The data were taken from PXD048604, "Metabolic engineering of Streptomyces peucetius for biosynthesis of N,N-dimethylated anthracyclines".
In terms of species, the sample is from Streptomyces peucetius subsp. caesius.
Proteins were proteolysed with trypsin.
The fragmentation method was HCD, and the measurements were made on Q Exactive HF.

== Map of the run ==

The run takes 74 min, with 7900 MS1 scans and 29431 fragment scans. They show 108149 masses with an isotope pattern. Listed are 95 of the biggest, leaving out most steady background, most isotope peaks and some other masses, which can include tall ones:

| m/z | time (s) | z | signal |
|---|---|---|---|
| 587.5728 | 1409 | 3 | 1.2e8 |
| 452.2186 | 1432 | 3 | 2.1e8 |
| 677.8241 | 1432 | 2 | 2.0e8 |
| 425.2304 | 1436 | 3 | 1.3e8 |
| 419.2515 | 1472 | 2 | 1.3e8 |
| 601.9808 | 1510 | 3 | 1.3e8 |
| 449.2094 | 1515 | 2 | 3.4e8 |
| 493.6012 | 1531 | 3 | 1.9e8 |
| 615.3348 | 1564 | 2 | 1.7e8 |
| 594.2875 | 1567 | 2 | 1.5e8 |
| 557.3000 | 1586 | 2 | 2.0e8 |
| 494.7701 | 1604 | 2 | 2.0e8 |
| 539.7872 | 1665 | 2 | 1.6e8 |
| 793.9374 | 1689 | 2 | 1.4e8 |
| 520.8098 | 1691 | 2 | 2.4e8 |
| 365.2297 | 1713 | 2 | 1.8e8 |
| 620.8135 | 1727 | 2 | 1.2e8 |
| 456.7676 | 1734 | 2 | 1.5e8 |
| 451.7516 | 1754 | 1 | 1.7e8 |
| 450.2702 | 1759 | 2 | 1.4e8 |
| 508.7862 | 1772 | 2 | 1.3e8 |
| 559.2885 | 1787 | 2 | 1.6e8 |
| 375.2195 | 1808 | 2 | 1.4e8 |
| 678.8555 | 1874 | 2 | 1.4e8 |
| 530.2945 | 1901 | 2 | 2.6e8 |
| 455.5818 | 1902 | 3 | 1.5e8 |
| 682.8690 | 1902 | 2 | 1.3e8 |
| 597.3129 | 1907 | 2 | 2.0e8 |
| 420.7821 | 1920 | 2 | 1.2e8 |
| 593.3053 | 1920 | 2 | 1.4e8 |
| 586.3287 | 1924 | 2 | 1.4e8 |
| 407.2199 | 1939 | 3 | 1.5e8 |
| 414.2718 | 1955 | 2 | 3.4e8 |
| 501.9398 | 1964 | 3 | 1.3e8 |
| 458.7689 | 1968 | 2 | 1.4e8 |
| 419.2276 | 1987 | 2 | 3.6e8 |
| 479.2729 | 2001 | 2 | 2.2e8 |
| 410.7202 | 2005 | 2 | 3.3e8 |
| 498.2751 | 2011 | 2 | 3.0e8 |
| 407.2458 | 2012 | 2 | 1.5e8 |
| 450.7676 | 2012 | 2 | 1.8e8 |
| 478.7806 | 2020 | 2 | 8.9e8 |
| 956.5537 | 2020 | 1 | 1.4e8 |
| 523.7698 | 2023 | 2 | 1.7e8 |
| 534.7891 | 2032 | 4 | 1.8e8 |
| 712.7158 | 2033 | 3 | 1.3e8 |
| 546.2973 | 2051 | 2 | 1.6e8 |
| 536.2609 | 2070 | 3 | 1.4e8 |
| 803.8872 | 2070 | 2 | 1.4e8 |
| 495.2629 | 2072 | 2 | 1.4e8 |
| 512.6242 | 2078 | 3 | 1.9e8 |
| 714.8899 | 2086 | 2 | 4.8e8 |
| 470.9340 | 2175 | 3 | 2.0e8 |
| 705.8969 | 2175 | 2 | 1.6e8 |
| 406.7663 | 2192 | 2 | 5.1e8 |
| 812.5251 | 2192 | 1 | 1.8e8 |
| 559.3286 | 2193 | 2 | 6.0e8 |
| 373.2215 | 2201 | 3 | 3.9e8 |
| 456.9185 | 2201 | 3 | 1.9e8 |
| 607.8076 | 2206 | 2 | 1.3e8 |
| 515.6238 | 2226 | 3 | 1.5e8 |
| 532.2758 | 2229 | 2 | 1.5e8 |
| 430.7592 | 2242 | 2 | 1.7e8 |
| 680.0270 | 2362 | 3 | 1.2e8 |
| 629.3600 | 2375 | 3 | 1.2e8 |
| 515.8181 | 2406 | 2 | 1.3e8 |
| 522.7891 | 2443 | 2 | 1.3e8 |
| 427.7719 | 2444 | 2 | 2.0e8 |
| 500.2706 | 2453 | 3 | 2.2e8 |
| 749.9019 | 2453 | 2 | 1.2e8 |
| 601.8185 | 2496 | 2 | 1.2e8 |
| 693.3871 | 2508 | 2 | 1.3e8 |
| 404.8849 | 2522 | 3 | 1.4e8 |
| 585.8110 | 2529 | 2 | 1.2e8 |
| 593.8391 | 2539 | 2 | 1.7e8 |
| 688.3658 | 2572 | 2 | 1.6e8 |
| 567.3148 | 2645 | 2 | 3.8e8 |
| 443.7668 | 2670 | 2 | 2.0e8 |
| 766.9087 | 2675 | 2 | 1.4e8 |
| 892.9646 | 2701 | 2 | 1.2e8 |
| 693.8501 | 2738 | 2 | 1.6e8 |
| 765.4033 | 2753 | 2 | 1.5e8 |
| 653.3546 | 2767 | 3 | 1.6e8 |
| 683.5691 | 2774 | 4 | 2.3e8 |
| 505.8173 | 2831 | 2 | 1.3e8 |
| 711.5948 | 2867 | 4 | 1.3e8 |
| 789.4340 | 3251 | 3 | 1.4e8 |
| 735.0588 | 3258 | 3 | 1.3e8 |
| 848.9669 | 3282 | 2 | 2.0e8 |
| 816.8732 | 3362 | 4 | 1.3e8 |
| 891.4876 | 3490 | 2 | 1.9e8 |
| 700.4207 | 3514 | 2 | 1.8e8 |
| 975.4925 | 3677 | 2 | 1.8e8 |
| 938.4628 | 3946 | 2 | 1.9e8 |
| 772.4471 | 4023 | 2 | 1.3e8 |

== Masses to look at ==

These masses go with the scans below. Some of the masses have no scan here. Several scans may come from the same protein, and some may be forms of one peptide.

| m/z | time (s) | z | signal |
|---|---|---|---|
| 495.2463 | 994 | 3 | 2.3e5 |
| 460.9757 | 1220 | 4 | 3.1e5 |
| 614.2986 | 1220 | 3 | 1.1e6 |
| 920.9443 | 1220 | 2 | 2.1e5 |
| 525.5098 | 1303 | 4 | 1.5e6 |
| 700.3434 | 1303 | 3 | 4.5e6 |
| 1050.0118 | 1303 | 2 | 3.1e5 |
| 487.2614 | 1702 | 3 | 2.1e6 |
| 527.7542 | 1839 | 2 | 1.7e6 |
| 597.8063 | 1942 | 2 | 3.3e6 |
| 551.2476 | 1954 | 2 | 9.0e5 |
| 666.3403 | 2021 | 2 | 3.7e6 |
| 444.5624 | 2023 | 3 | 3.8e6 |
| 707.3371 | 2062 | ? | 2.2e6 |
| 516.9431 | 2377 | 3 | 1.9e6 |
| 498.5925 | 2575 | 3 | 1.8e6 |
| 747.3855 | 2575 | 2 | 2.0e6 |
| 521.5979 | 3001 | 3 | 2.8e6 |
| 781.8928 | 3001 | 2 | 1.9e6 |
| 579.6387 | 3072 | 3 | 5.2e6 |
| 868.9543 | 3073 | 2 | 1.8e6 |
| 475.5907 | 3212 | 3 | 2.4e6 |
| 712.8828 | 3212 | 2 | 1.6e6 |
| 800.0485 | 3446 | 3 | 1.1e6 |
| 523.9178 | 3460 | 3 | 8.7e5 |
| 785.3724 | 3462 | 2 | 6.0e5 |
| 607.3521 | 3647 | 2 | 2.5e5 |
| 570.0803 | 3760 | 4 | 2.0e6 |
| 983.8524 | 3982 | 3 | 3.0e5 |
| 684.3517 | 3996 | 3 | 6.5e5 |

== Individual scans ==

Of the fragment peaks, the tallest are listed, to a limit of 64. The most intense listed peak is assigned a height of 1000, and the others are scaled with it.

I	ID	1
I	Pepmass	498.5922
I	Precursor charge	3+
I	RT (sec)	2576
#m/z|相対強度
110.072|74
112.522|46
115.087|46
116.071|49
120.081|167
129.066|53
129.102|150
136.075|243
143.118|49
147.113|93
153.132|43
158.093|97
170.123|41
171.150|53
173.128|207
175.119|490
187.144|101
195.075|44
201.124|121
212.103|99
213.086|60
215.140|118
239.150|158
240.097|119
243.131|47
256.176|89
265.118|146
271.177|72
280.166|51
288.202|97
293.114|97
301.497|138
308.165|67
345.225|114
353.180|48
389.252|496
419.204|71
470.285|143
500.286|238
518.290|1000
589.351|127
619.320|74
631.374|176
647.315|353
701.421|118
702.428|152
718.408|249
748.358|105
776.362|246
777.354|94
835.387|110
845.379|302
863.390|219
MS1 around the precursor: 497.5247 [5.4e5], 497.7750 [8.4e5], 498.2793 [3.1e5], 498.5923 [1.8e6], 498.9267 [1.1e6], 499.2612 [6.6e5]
Marked peaks:
y1 +R 175.119
y2 +L 288.202
y3 +T 389.252
y4 +E 518.290
y5 +L 631.374
y6 +S 718.408
b2 +VR 256.176
b5 +FDE 647.315
b6 +E 776.362
b7 +S 863.390
y1-NH3 158.093
y2-NH3 271.177
y4-H2O 500.286
b2-NH3 239.150
b2-NH3 2+ 120.081
b7-H2O 845.379
a5 619.320
a6 748.358
internal-SL-CO 173.128
internal-TL-CO 187.144
internal-SL 201.124
internal-TL 215.140
internal-LE 243.131
internal-RFD 419.204
Peptide call: VRFDEESLETLR
Confidence: firm, 99%

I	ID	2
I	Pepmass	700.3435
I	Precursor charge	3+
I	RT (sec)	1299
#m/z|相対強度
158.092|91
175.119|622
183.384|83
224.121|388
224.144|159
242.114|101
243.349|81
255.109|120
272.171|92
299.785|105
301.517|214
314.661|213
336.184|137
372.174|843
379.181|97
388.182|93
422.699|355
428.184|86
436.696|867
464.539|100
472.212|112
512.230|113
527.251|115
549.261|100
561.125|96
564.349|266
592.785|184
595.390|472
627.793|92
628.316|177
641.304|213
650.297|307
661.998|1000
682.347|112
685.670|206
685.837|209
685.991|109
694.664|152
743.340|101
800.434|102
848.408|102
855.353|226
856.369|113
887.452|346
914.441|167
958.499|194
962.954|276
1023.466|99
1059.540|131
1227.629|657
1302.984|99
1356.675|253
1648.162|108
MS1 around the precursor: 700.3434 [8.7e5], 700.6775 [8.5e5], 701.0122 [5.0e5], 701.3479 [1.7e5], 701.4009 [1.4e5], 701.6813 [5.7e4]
Marked peaks:
y1 +R 175.119
y7 800.434
y8 +S 887.452
y9 +A 958.499
y10 +T 1059.540
y12 +PA 1227.629
y13 +E 1356.675
y17 2+ 914.441
y18 3+ +R 661.998
b4 472.212
b5 +R 628.316
b5 2+ 314.661
b6 +D 743.340
b6 2+ 372.174
b7 2+ +E 436.696
b12 2+ 650.297
b18 2+ 962.954
y1-NH3 158.092
y3-NH3 388.182
b2-NH3 255.109
b7-NH3 855.353
b7-NH3 2+ 428.184
b9-NH3 2+ 512.230
parent-NH3 3+ 694.664
Peptide call: DRAERDEPATASVPAQTER
Confidence: firm, 99%

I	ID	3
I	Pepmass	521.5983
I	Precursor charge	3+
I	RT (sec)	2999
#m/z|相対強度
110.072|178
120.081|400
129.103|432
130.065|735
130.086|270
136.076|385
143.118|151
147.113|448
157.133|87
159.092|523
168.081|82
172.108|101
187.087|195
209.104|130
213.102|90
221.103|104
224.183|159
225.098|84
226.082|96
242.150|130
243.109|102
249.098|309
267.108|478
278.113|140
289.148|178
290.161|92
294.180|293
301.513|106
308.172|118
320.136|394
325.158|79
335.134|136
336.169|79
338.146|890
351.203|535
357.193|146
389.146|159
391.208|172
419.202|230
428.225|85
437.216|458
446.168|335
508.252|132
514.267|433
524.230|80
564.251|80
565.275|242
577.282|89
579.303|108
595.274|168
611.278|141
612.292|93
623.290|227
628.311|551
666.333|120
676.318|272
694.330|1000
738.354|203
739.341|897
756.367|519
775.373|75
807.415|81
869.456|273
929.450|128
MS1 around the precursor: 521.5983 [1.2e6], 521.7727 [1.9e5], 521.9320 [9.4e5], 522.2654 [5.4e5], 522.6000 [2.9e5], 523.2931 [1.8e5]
Marked peaks:
y1 +K 147.113
y2 +F 294.180
y3 +G 351.203
y4 +Y 514.267
y5 +N 628.311
y6 +Q 756.367
y7 +L 869.456
b2 +EH 267.108
b3 +A 338.146
b4 +V 437.216
b5 +W 623.290
b6 +A 694.330
b7 +L 807.415
y1-H2O 129.103
y1-NH3 130.086
y5-NH3 611.278
y6-NH3 739.341
b2-H2O 249.098
b3-H2O 320.136
b4-H2O 419.202
b6-H2O 676.318
a6 666.333
internal-HA 209.104
internal-LQ 242.150
internal-QN 243.109
internal-NY 278.113
internal-HAV 308.172
internal-NYG 335.134
internal-AVW 357.193
Imm-H 110.072
Imm-F 120.081
Imm-Y 136.076
Imm-W 159.092
Peptide call: EHAVWALQNYGFK
Confidence: firm, 99%
Source protein: 3-isopropylmalate dehydratase small subunit (leuD, A0ABY6IFC1)

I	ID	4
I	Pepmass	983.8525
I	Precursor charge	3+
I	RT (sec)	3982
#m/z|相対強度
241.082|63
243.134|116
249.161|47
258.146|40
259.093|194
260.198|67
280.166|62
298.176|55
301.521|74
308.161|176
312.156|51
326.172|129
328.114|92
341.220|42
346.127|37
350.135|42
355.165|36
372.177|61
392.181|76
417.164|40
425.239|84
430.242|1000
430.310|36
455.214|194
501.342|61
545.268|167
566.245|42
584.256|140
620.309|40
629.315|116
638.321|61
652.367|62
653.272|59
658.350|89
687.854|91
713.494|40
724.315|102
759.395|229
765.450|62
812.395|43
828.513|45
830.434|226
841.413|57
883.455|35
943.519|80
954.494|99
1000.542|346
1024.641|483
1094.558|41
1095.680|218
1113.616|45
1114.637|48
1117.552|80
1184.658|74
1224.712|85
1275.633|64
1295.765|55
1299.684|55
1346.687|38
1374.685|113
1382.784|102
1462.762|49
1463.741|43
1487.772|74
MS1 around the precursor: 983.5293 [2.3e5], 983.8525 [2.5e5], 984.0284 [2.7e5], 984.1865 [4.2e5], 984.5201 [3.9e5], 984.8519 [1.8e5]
Marked peaks:
y4 430.242
y5 +D 545.268
y6 +L 658.350
y7 +T 759.395
y8 +A 830.434
y9 +L 943.519
y10 +G 1000.542
y11 +L 1113.616
y12 +A 1184.658
y13 +D 1299.684
y14 +Y 1462.762
b9 841.413
b10 +I 954.494
b11 +Y 1117.552
b13 +TG 1275.633
b13 2+ 638.321
b14 +V 1374.685
b14 2+ 687.854
b15 +L 1487.772
b17 2+ +YD 883.455
b13-H2O 2+ 629.315
internal-EI 243.134
internal-TGV 258.146
internal-LDP 326.172
internal-YDA 350.135
internal-LYD 392.181
Peptide call: TAGTRPAGEIYTGVLYDALGLATLDPASR
Confidence: firm, 99%

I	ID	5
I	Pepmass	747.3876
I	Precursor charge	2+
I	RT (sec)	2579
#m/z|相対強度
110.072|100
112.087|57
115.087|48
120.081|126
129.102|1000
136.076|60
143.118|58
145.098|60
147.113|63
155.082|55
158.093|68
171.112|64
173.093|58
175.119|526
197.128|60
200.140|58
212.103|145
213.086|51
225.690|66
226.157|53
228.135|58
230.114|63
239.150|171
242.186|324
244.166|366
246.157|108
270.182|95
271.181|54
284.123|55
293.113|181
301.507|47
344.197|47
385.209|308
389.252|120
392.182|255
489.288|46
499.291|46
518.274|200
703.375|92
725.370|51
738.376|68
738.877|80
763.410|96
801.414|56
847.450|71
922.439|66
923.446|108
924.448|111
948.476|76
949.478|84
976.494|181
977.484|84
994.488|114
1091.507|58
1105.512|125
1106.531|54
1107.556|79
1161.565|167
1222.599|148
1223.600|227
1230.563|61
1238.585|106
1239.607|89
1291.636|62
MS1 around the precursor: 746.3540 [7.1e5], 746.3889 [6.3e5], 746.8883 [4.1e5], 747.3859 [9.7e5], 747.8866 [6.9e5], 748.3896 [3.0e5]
Marked peaks:
y1 +R 175.119
y3 +TL 389.252
y7 847.450
y8 +E 976.494
y9 +D 1091.507
y10 +F 1238.585
b4 518.274
b9 1105.512
y1-NH3 158.093
y2-NH3 271.181
b2-NH3 239.150
parent-H2O 2+ 738.376
parent-NH3 2+ 738.877
Imm-R-NH3 112.087
Imm-F 120.081
Peptide call: VRFDEESLETLR
Confidence: firm, 99%

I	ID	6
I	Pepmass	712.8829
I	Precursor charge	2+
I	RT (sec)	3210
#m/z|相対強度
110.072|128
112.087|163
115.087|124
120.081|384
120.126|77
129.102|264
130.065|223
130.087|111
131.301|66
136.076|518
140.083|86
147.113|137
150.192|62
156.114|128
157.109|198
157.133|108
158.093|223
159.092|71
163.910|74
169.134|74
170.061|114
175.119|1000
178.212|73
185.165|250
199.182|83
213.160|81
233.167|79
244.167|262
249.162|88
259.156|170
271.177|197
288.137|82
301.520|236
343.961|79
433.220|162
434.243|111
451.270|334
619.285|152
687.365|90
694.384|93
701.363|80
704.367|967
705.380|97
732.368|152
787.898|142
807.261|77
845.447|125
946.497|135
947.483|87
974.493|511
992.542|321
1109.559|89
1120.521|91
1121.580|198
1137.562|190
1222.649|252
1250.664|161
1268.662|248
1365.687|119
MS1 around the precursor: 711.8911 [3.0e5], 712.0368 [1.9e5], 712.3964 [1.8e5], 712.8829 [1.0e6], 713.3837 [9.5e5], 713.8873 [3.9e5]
Marked peaks:
y1 +R 175.119
y3 +YL 451.270
y8 992.542
y9 +E 1121.580
y10 +F 1268.662
b3 +RFE 433.220
b5 +GE 619.285
b6 +L 732.368
b7 +L 845.447
b8 +E 974.493
b9 +Y 1137.562
y1-H2O 157.109
y1-NH3 158.093
y2-NH3 271.177
y3-NH3 434.243
b9-NH3 1120.521
a8 946.497
a9 1109.559
parent-NH3 2+ 704.367
Imm-R-NH3 112.087
Imm-F 120.081
Imm-Y 136.076
Peptide call: RFEGELLEYLR
Confidence: firm, 99%

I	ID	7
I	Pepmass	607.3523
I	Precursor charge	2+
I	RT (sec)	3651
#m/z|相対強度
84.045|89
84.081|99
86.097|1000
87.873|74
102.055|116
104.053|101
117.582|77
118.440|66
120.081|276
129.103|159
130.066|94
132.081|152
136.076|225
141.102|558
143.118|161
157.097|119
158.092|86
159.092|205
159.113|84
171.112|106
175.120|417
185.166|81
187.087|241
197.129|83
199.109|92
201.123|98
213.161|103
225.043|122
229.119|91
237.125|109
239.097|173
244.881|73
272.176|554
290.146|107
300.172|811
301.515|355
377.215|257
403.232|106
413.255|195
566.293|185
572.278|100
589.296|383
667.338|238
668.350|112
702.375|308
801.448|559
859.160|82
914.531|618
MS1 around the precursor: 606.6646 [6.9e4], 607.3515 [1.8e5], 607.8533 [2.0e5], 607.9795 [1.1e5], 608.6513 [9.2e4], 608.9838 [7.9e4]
Marked peaks: no assignments
Peptide call: unidentified

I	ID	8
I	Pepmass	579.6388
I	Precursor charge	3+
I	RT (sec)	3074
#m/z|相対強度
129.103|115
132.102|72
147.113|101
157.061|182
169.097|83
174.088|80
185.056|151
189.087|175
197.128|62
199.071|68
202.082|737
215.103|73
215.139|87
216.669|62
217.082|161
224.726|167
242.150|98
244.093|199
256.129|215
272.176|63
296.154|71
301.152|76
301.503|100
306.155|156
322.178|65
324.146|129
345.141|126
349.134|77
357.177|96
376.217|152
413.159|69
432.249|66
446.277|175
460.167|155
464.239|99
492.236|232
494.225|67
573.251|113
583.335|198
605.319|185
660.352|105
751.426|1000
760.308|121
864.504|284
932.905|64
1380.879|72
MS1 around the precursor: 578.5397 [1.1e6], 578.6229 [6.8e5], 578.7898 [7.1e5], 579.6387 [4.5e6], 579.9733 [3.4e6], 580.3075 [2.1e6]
Marked peaks:
y1 +K 147.113
y3 +WL 446.277
y4 +H 583.335
y6 +PA 751.426
y6 2+ 376.217
y7 +I 864.504
b2 +SN 202.082
b3 +V 301.152
b7 760.308
y1-H2O 129.103
b2-NH3 185.056
a2 174.088
internal-PA 169.097
internal-DT-CO 189.087
internal-DT-H2O 199.071
internal-VD 215.103
internal-DT 217.082
internal-QI 242.150
internal-DQ 244.093
internal-PAH 306.155
internal-HW 324.146
internal-TDQ 345.141
internal-DQI 357.177
internal-DTDQ 460.167
internal-PAHW 492.236
internal-PAHWL 605.319
Peptide call: SNVDTDQIIPAHWLK
Confidence: firm, 99%
Source protein: 3-isopropylmalate dehydratase small subunit (leuD, A0ABY6IFC1)

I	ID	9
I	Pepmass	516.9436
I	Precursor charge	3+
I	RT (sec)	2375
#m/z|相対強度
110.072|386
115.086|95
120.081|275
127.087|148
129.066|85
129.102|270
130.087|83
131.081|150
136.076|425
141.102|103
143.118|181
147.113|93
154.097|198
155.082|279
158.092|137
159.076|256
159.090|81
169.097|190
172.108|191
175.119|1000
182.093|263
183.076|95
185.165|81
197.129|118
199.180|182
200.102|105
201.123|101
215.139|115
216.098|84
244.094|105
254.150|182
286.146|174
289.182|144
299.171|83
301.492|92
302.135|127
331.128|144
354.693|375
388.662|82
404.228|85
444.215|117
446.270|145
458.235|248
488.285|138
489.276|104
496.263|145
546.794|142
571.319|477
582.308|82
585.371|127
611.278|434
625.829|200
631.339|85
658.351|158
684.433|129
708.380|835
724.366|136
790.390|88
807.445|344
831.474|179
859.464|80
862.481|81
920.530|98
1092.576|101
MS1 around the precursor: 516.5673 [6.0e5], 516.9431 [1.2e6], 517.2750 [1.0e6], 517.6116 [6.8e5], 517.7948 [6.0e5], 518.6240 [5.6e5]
Marked peaks:
y3 +PAD 302.135
y4 +R 458.235
y5 +L 571.319
y6 +H 708.380
y6 2+ 354.693
y7 +V 807.445
y7 2+ 404.228
y8 +I 920.530
y10 +GD 1092.576
y10 2+ 546.794
y11 2+ +A 582.308
y12 2+ +S 625.829
b2 +QA 200.102
b3 +V 299.171
b2-H2O 182.093
b2-NH3 183.076
b7-H2O 611.278
b8-H2O 724.366
a2 172.108
internal-SAG 216.098
internal-AGD 244.094
Imm-H 110.072
Peptide call: QAVSAGDIVHLRPAD
Confidence: firm, 99%

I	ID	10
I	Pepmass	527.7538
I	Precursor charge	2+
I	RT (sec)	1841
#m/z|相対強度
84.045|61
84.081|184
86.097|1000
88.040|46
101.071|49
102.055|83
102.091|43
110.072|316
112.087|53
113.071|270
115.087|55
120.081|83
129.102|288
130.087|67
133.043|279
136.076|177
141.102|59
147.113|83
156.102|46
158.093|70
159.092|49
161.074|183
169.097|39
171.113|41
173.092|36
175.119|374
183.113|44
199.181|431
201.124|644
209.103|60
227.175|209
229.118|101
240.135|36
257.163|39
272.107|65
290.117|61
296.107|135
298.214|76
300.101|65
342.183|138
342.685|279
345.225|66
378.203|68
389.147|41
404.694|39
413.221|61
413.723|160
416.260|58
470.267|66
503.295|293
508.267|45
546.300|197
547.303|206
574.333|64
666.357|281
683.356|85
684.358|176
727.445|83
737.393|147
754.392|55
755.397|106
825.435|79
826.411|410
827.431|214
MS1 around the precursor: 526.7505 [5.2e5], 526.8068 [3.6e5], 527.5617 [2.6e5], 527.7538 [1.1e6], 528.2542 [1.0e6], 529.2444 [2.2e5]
Marked peaks:
y1 +R 175.119
y3 +AV 345.225
y4 +A 416.260
y5 +S 503.295
y6 +Y 666.357
b2 +DI 229.118
b3 +C[+57.0215] 389.147
y1-NH3 158.093
y2-NH3 257.163
y7-H2O 2+ 404.694
a1 88.040
a2 201.124
Imm-L/I 86.097
Imm-R-NH3 112.087
Imm-C(cam) 133.043
Imm-Y 136.076
Peptide call: DIC[+57.0215]YSAAVR
Confidence: firm, 99%

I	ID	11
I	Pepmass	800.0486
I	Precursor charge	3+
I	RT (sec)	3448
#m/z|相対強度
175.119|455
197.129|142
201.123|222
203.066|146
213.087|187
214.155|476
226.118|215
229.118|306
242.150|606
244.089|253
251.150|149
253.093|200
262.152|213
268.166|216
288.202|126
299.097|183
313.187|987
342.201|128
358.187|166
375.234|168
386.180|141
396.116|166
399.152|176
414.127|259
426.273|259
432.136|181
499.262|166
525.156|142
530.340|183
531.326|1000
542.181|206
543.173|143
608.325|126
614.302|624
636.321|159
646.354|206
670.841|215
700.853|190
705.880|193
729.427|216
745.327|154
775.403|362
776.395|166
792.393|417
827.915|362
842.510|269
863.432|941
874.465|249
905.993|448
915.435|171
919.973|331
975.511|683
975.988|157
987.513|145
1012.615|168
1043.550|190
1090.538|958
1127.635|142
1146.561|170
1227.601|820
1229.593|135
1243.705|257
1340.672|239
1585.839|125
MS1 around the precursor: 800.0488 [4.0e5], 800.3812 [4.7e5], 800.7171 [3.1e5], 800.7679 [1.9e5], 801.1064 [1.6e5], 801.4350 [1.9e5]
Marked peaks:
y1 +R 175.119
y2 +S 262.152
y3 +L 375.234
y5 +GV 531.326
y6 +D 646.354
y7 +E 775.403
y8 +V 874.465
y9 +T 975.511
y10 +D 1090.538
y11 +H 1227.601
y11 2+ 614.302
y12 +L 1340.672
y12 2+ 670.841
y14 2+ +GW 792.393
y15 2+ +A 827.915
y16 2+ +A 863.432
y17 2+ +I 919.973
b5 432.136
b4-H2O 299.097
b5-H2O 414.127
b6-H2O 542.181
b6-NH3 543.173
internal-TV 201.123
internal-SD 203.066
internal-QI-CO 214.155
internal-VE 229.118
internal-QI 242.150
internal-LH 251.150
internal-HD 253.093
internal-QIA 313.187
internal-AAGW 386.180
Peptide call: GGSDDQIAAGWLHDTVEDGVLSR
Confidence: firm, 99%

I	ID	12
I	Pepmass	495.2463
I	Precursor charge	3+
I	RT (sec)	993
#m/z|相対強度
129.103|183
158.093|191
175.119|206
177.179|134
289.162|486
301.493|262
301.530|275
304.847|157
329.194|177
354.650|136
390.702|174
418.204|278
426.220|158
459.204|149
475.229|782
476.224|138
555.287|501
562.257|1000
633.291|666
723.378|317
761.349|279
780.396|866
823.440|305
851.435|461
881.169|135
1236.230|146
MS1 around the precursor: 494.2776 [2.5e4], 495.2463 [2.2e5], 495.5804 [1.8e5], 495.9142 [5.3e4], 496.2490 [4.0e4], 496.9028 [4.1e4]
Marked peaks:
y1 +R 175.119
y3 +E[+57.0215]G 418.204
y4 +G 475.229
y5 +S 562.257
y6 +A 633.291
y8 +GA 761.349
b3 +ATR 329.194
b5 +PE 555.287
b7 +PA 723.378
b8 +G 780.396
b8 2+ 390.702
b9 +A 851.435
b9 2+ 426.220
y1-NH3 158.093
a9 823.440
Peptide call: ATRPEPAGAASGE[+57.0215]GR
Confidence: fair, 65%

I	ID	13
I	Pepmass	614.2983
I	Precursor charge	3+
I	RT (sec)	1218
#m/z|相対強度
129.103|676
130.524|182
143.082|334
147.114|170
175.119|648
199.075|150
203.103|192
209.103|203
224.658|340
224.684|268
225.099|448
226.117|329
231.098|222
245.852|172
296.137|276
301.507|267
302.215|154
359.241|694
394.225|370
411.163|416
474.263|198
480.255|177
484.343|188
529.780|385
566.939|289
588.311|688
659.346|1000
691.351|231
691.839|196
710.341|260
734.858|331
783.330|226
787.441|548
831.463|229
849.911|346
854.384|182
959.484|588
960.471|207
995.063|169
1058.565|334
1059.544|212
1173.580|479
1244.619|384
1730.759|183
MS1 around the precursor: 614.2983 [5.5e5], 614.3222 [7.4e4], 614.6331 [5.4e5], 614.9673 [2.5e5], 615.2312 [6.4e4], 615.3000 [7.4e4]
Marked peaks:
y1 +R 175.119
y3 +AI 359.241
y4 +D 474.263
y5 +N 588.311
y6 +A 659.346
y7 +K 787.441
y7 2+ 394.225
y9 +GD 959.484
y9 2+ 480.255
y10 +V 1058.565
y10 2+ 529.780
y11 +D 1173.580
y12 +A 1244.619
y13 2+ +H 691.351
y14 2+ +S 734.858
y16 2+ +TE 849.911
y16 3+ 566.939
b2 +AA 143.082
b8 783.330
b3-H2O 226.117
internal-TE-CO 203.103
internal-HA 209.103
internal-SH 225.099
internal-TE 231.098
internal-SHA 296.137
internal-SHAD 411.163
Peptide call: AATESHADVGDKANDAIR
Confidence: firm, 99%

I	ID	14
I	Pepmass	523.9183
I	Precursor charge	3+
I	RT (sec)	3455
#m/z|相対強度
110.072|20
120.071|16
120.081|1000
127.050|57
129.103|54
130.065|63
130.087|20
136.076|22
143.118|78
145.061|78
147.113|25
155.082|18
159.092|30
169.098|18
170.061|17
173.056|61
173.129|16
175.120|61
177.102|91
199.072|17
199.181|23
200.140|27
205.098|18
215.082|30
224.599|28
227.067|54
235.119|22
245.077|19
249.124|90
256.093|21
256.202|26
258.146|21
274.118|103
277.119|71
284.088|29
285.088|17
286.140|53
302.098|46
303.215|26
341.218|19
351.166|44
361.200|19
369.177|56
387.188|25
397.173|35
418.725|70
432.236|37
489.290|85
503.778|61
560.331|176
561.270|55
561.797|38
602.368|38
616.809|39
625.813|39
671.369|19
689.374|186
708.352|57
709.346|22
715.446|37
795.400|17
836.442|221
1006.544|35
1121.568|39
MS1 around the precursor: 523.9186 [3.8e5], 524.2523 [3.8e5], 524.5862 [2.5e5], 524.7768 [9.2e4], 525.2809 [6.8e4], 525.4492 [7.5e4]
Marked peaks:
y1 +K 147.113
y2 +R 303.215
y3 +W 489.290
y4 +A 560.331
y5 +E 689.374
y6 +F 836.442
y6 2+ 418.725
y8 +GL 1006.544
y8 2+ 503.778
y9 +D 1121.568
y10 2+ +E 625.813
b2 +DG 173.056
y1-H2O 129.103
y1-NH3 130.087
y5-H2O 671.369
y10-H2O 2+ 616.809
a2 145.061
internal-GF-CO 177.102
internal-GF 205.098
internal-ED-H2O 227.067
internal-ED 245.077
internal-FE-CO 249.124
internal-FE 277.119
internal-EDG-H2O 284.088
internal-DGL 286.140
internal-EDG 302.098
Imm-F 120.081
Imm-W 159.092
Peptide call: DGFEDGLFEAWRK
Confidence: firm, 99%
Source protein: 3-isopropylmalate dehydratase small subunit (leuD, A0ABY6IFC1)

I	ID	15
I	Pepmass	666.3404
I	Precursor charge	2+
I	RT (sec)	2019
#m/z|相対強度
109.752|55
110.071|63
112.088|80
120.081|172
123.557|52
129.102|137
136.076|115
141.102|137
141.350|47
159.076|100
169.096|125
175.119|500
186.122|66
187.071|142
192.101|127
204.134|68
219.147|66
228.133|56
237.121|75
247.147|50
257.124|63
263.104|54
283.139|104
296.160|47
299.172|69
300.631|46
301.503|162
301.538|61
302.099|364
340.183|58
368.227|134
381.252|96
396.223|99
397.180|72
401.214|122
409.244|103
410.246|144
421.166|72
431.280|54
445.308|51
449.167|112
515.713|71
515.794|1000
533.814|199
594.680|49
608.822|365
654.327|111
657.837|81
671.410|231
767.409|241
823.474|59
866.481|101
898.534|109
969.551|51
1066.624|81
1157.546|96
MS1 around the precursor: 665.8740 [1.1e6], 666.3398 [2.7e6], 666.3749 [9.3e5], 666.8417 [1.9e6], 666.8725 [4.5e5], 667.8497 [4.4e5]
Marked peaks:
y1 +R 175.119
y3 +PE 401.214
y8 2+ 515.794
y10 2+ +AD 608.822
b2 +DA 187.071
b3 +D 302.099
b4 +F 449.167
y5-NH3 654.327
y6-NH3 767.409
y7-NH3 866.481
a2 159.076
internal-LN 228.133
internal-DF 263.104
Imm-R-NH3 112.088
Imm-F 120.081
Peptide call: DADFVLNRPER
Confidence: firm, 99%
Source protein: 3-isopropylmalate dehydratase small subunit (leuD, A0ABY6IFC1)

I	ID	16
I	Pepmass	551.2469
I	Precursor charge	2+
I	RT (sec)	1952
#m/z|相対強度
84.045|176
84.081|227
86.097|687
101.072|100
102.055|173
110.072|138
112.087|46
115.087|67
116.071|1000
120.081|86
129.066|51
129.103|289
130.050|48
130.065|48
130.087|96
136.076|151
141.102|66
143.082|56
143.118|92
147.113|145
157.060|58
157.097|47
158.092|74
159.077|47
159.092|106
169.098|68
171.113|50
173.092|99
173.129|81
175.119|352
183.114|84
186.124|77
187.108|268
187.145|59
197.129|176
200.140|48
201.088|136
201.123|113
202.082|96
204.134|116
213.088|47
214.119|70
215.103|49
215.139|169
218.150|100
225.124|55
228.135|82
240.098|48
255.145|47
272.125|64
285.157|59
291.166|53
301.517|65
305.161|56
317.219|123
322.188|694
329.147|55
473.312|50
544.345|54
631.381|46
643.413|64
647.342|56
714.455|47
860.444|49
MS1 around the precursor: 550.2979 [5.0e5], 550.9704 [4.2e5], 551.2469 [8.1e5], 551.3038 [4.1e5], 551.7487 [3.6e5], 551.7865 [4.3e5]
Marked peaks:
y1 +P 116.071
y2 +A 187.108
y2-H2O 169.098
Imm-E-H2O 84.045
Imm-Q 101.072
Imm-E 102.055
Imm-W 159.092
Peptide call: WAEQAEAEAP
Confidence: tentative, 45%

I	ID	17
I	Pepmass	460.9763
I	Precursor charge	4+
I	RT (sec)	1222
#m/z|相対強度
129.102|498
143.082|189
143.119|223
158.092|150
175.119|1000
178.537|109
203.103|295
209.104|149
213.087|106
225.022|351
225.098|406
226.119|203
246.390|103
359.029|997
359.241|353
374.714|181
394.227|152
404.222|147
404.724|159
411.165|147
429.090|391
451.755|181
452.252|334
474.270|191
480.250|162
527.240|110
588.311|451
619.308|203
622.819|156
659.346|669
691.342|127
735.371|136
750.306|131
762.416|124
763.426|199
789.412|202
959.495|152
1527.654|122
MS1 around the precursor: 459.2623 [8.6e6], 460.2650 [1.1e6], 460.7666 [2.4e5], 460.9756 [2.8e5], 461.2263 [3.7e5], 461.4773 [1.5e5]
Same neutral mass as scan 13, at another charge and at about the same time. Recurring here: scan 13's y3, y4, y5, y6, y7 2+, y9, y9 2+ and y13 2+.
Marked peaks:
y1 +R 175.119
y3 +AI 359.241
y4 +D 474.270
y5 +N 588.311
y6 +A 659.346
y7 2+ +K 394.227
y9 +GD 959.495
y9 2+ 480.250
y12 2+ +ADV 622.819
y13 2+ +H 691.342
b2 +AA 143.082
y1-NH3 158.092
b3-H2O 226.119
internal-SHAD 411.165
Peptide call: AATESHADVGDKANDAIR
Confidence: firm, 99%

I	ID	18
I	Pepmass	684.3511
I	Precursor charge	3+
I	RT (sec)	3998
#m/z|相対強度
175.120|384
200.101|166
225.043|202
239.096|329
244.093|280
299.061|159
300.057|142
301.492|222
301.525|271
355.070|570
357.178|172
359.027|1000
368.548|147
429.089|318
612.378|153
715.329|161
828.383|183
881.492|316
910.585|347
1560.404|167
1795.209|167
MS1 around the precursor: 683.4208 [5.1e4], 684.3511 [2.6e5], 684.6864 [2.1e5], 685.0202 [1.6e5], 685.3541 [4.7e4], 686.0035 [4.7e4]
Marked peaks: no assignments
Peptide call: unknown

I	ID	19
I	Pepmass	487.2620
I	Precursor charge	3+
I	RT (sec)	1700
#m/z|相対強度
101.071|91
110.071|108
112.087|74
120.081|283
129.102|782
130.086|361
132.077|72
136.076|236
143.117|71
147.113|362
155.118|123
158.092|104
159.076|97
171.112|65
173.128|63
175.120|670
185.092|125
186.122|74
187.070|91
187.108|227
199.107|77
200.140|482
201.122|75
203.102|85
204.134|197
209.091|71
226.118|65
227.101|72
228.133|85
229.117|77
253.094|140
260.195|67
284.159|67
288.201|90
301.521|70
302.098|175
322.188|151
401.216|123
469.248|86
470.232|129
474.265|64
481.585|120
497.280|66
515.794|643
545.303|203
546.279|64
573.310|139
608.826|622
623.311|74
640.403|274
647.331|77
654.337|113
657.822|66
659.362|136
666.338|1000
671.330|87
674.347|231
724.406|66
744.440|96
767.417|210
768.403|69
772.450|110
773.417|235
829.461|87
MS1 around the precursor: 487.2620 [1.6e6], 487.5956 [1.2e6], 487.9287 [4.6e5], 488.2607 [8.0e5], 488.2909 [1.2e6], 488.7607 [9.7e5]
Relative to scan 15, this peptide measures about 128.10 Da heavier. The peaks in common include scan 15's y1, y3, y8 2+ and y10 2+.
Marked peaks:
y1 +R 175.120
y3 +PE 401.216
y8 2+ 515.794
y9 2+ +D 573.310
y10 2+ +A 608.826
y11 2+ +D 666.338
y1-NH3 158.092
y5-NH3 654.337
y6-NH3 767.417
y11-NH3 2+ 657.822
b2-H2O 226.118
b2-NH3 227.101
parent-NH3 3+ 481.585
internal-DAD 302.098
Imm-R-NH3 112.087
Imm-F 120.081
Peptide call: KDADFVLNRPER
Confidence: firm, 99%
Source protein: 3-isopropylmalate dehydratase small subunit (leuD, A0ABY6IFC1)

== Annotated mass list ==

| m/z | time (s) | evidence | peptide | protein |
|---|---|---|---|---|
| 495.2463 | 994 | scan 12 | ATRPEPAGAASGE[+57.0215]GR (uncertain) | - |
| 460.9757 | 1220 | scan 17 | AATESHADVGDKANDAIR | - |
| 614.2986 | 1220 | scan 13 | AATESHADVGDKANDAIR | - |
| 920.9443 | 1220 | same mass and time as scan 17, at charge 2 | AATESHADVGDKANDAIR | - |
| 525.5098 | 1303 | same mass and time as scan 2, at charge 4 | DRAERDEPATASVPAQTER | - |
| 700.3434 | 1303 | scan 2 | DRAERDEPATASVPAQTER | - |
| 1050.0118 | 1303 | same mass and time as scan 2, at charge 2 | DRAERDEPATASVPAQTER | - |
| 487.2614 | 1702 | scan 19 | KDADFVLNRPER | leuD |
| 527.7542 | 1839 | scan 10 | DIC[+57.0215]YSAAVR | - |
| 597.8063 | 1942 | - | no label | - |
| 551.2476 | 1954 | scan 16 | WAEQAEAEAP (only a guess) | - |
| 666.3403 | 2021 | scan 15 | DADFVLNRPER | leuD |
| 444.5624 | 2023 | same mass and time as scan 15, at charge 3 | DADFVLNRPER | leuD |
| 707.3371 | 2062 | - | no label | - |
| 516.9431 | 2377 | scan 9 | QAVSAGDIVHLRPAD | - |
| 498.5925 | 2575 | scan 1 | VRFDEESLETLR | - |
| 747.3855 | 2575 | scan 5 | VRFDEESLETLR | - |
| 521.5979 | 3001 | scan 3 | EHAVWALQNYGFK | leuD |
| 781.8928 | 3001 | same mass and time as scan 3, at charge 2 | EHAVWALQNYGFK | leuD |
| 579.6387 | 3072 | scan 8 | SNVDTDQIIPAHWLK | leuD |
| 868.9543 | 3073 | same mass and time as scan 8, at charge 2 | SNVDTDQIIPAHWLK | leuD |
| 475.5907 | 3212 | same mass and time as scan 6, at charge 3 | RFEGELLEYLR | - |
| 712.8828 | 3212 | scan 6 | RFEGELLEYLR | - |
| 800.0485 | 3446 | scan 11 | GGSDDQIAAGWLHDTVEDGVLSR | - |
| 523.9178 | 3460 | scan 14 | DGFEDGLFEAWRK | leuD |
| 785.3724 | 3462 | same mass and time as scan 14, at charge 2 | DGFEDGLFEAWRK | leuD |
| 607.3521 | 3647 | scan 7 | no label | - |
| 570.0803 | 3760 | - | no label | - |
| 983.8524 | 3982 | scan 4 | TAGTRPAGEIYTGVLYDALGLATLDPASR | - |
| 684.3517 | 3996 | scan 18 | no label | - |

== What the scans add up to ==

- Scans 3, 8, 14, 15 and 19: 5 peptides of 3-isopropylmalate dehydratase small subunit (leuD, A0ABY6IFC1). These scans cover residues 17-31, 36-59 and 78-90 of its 197 residues.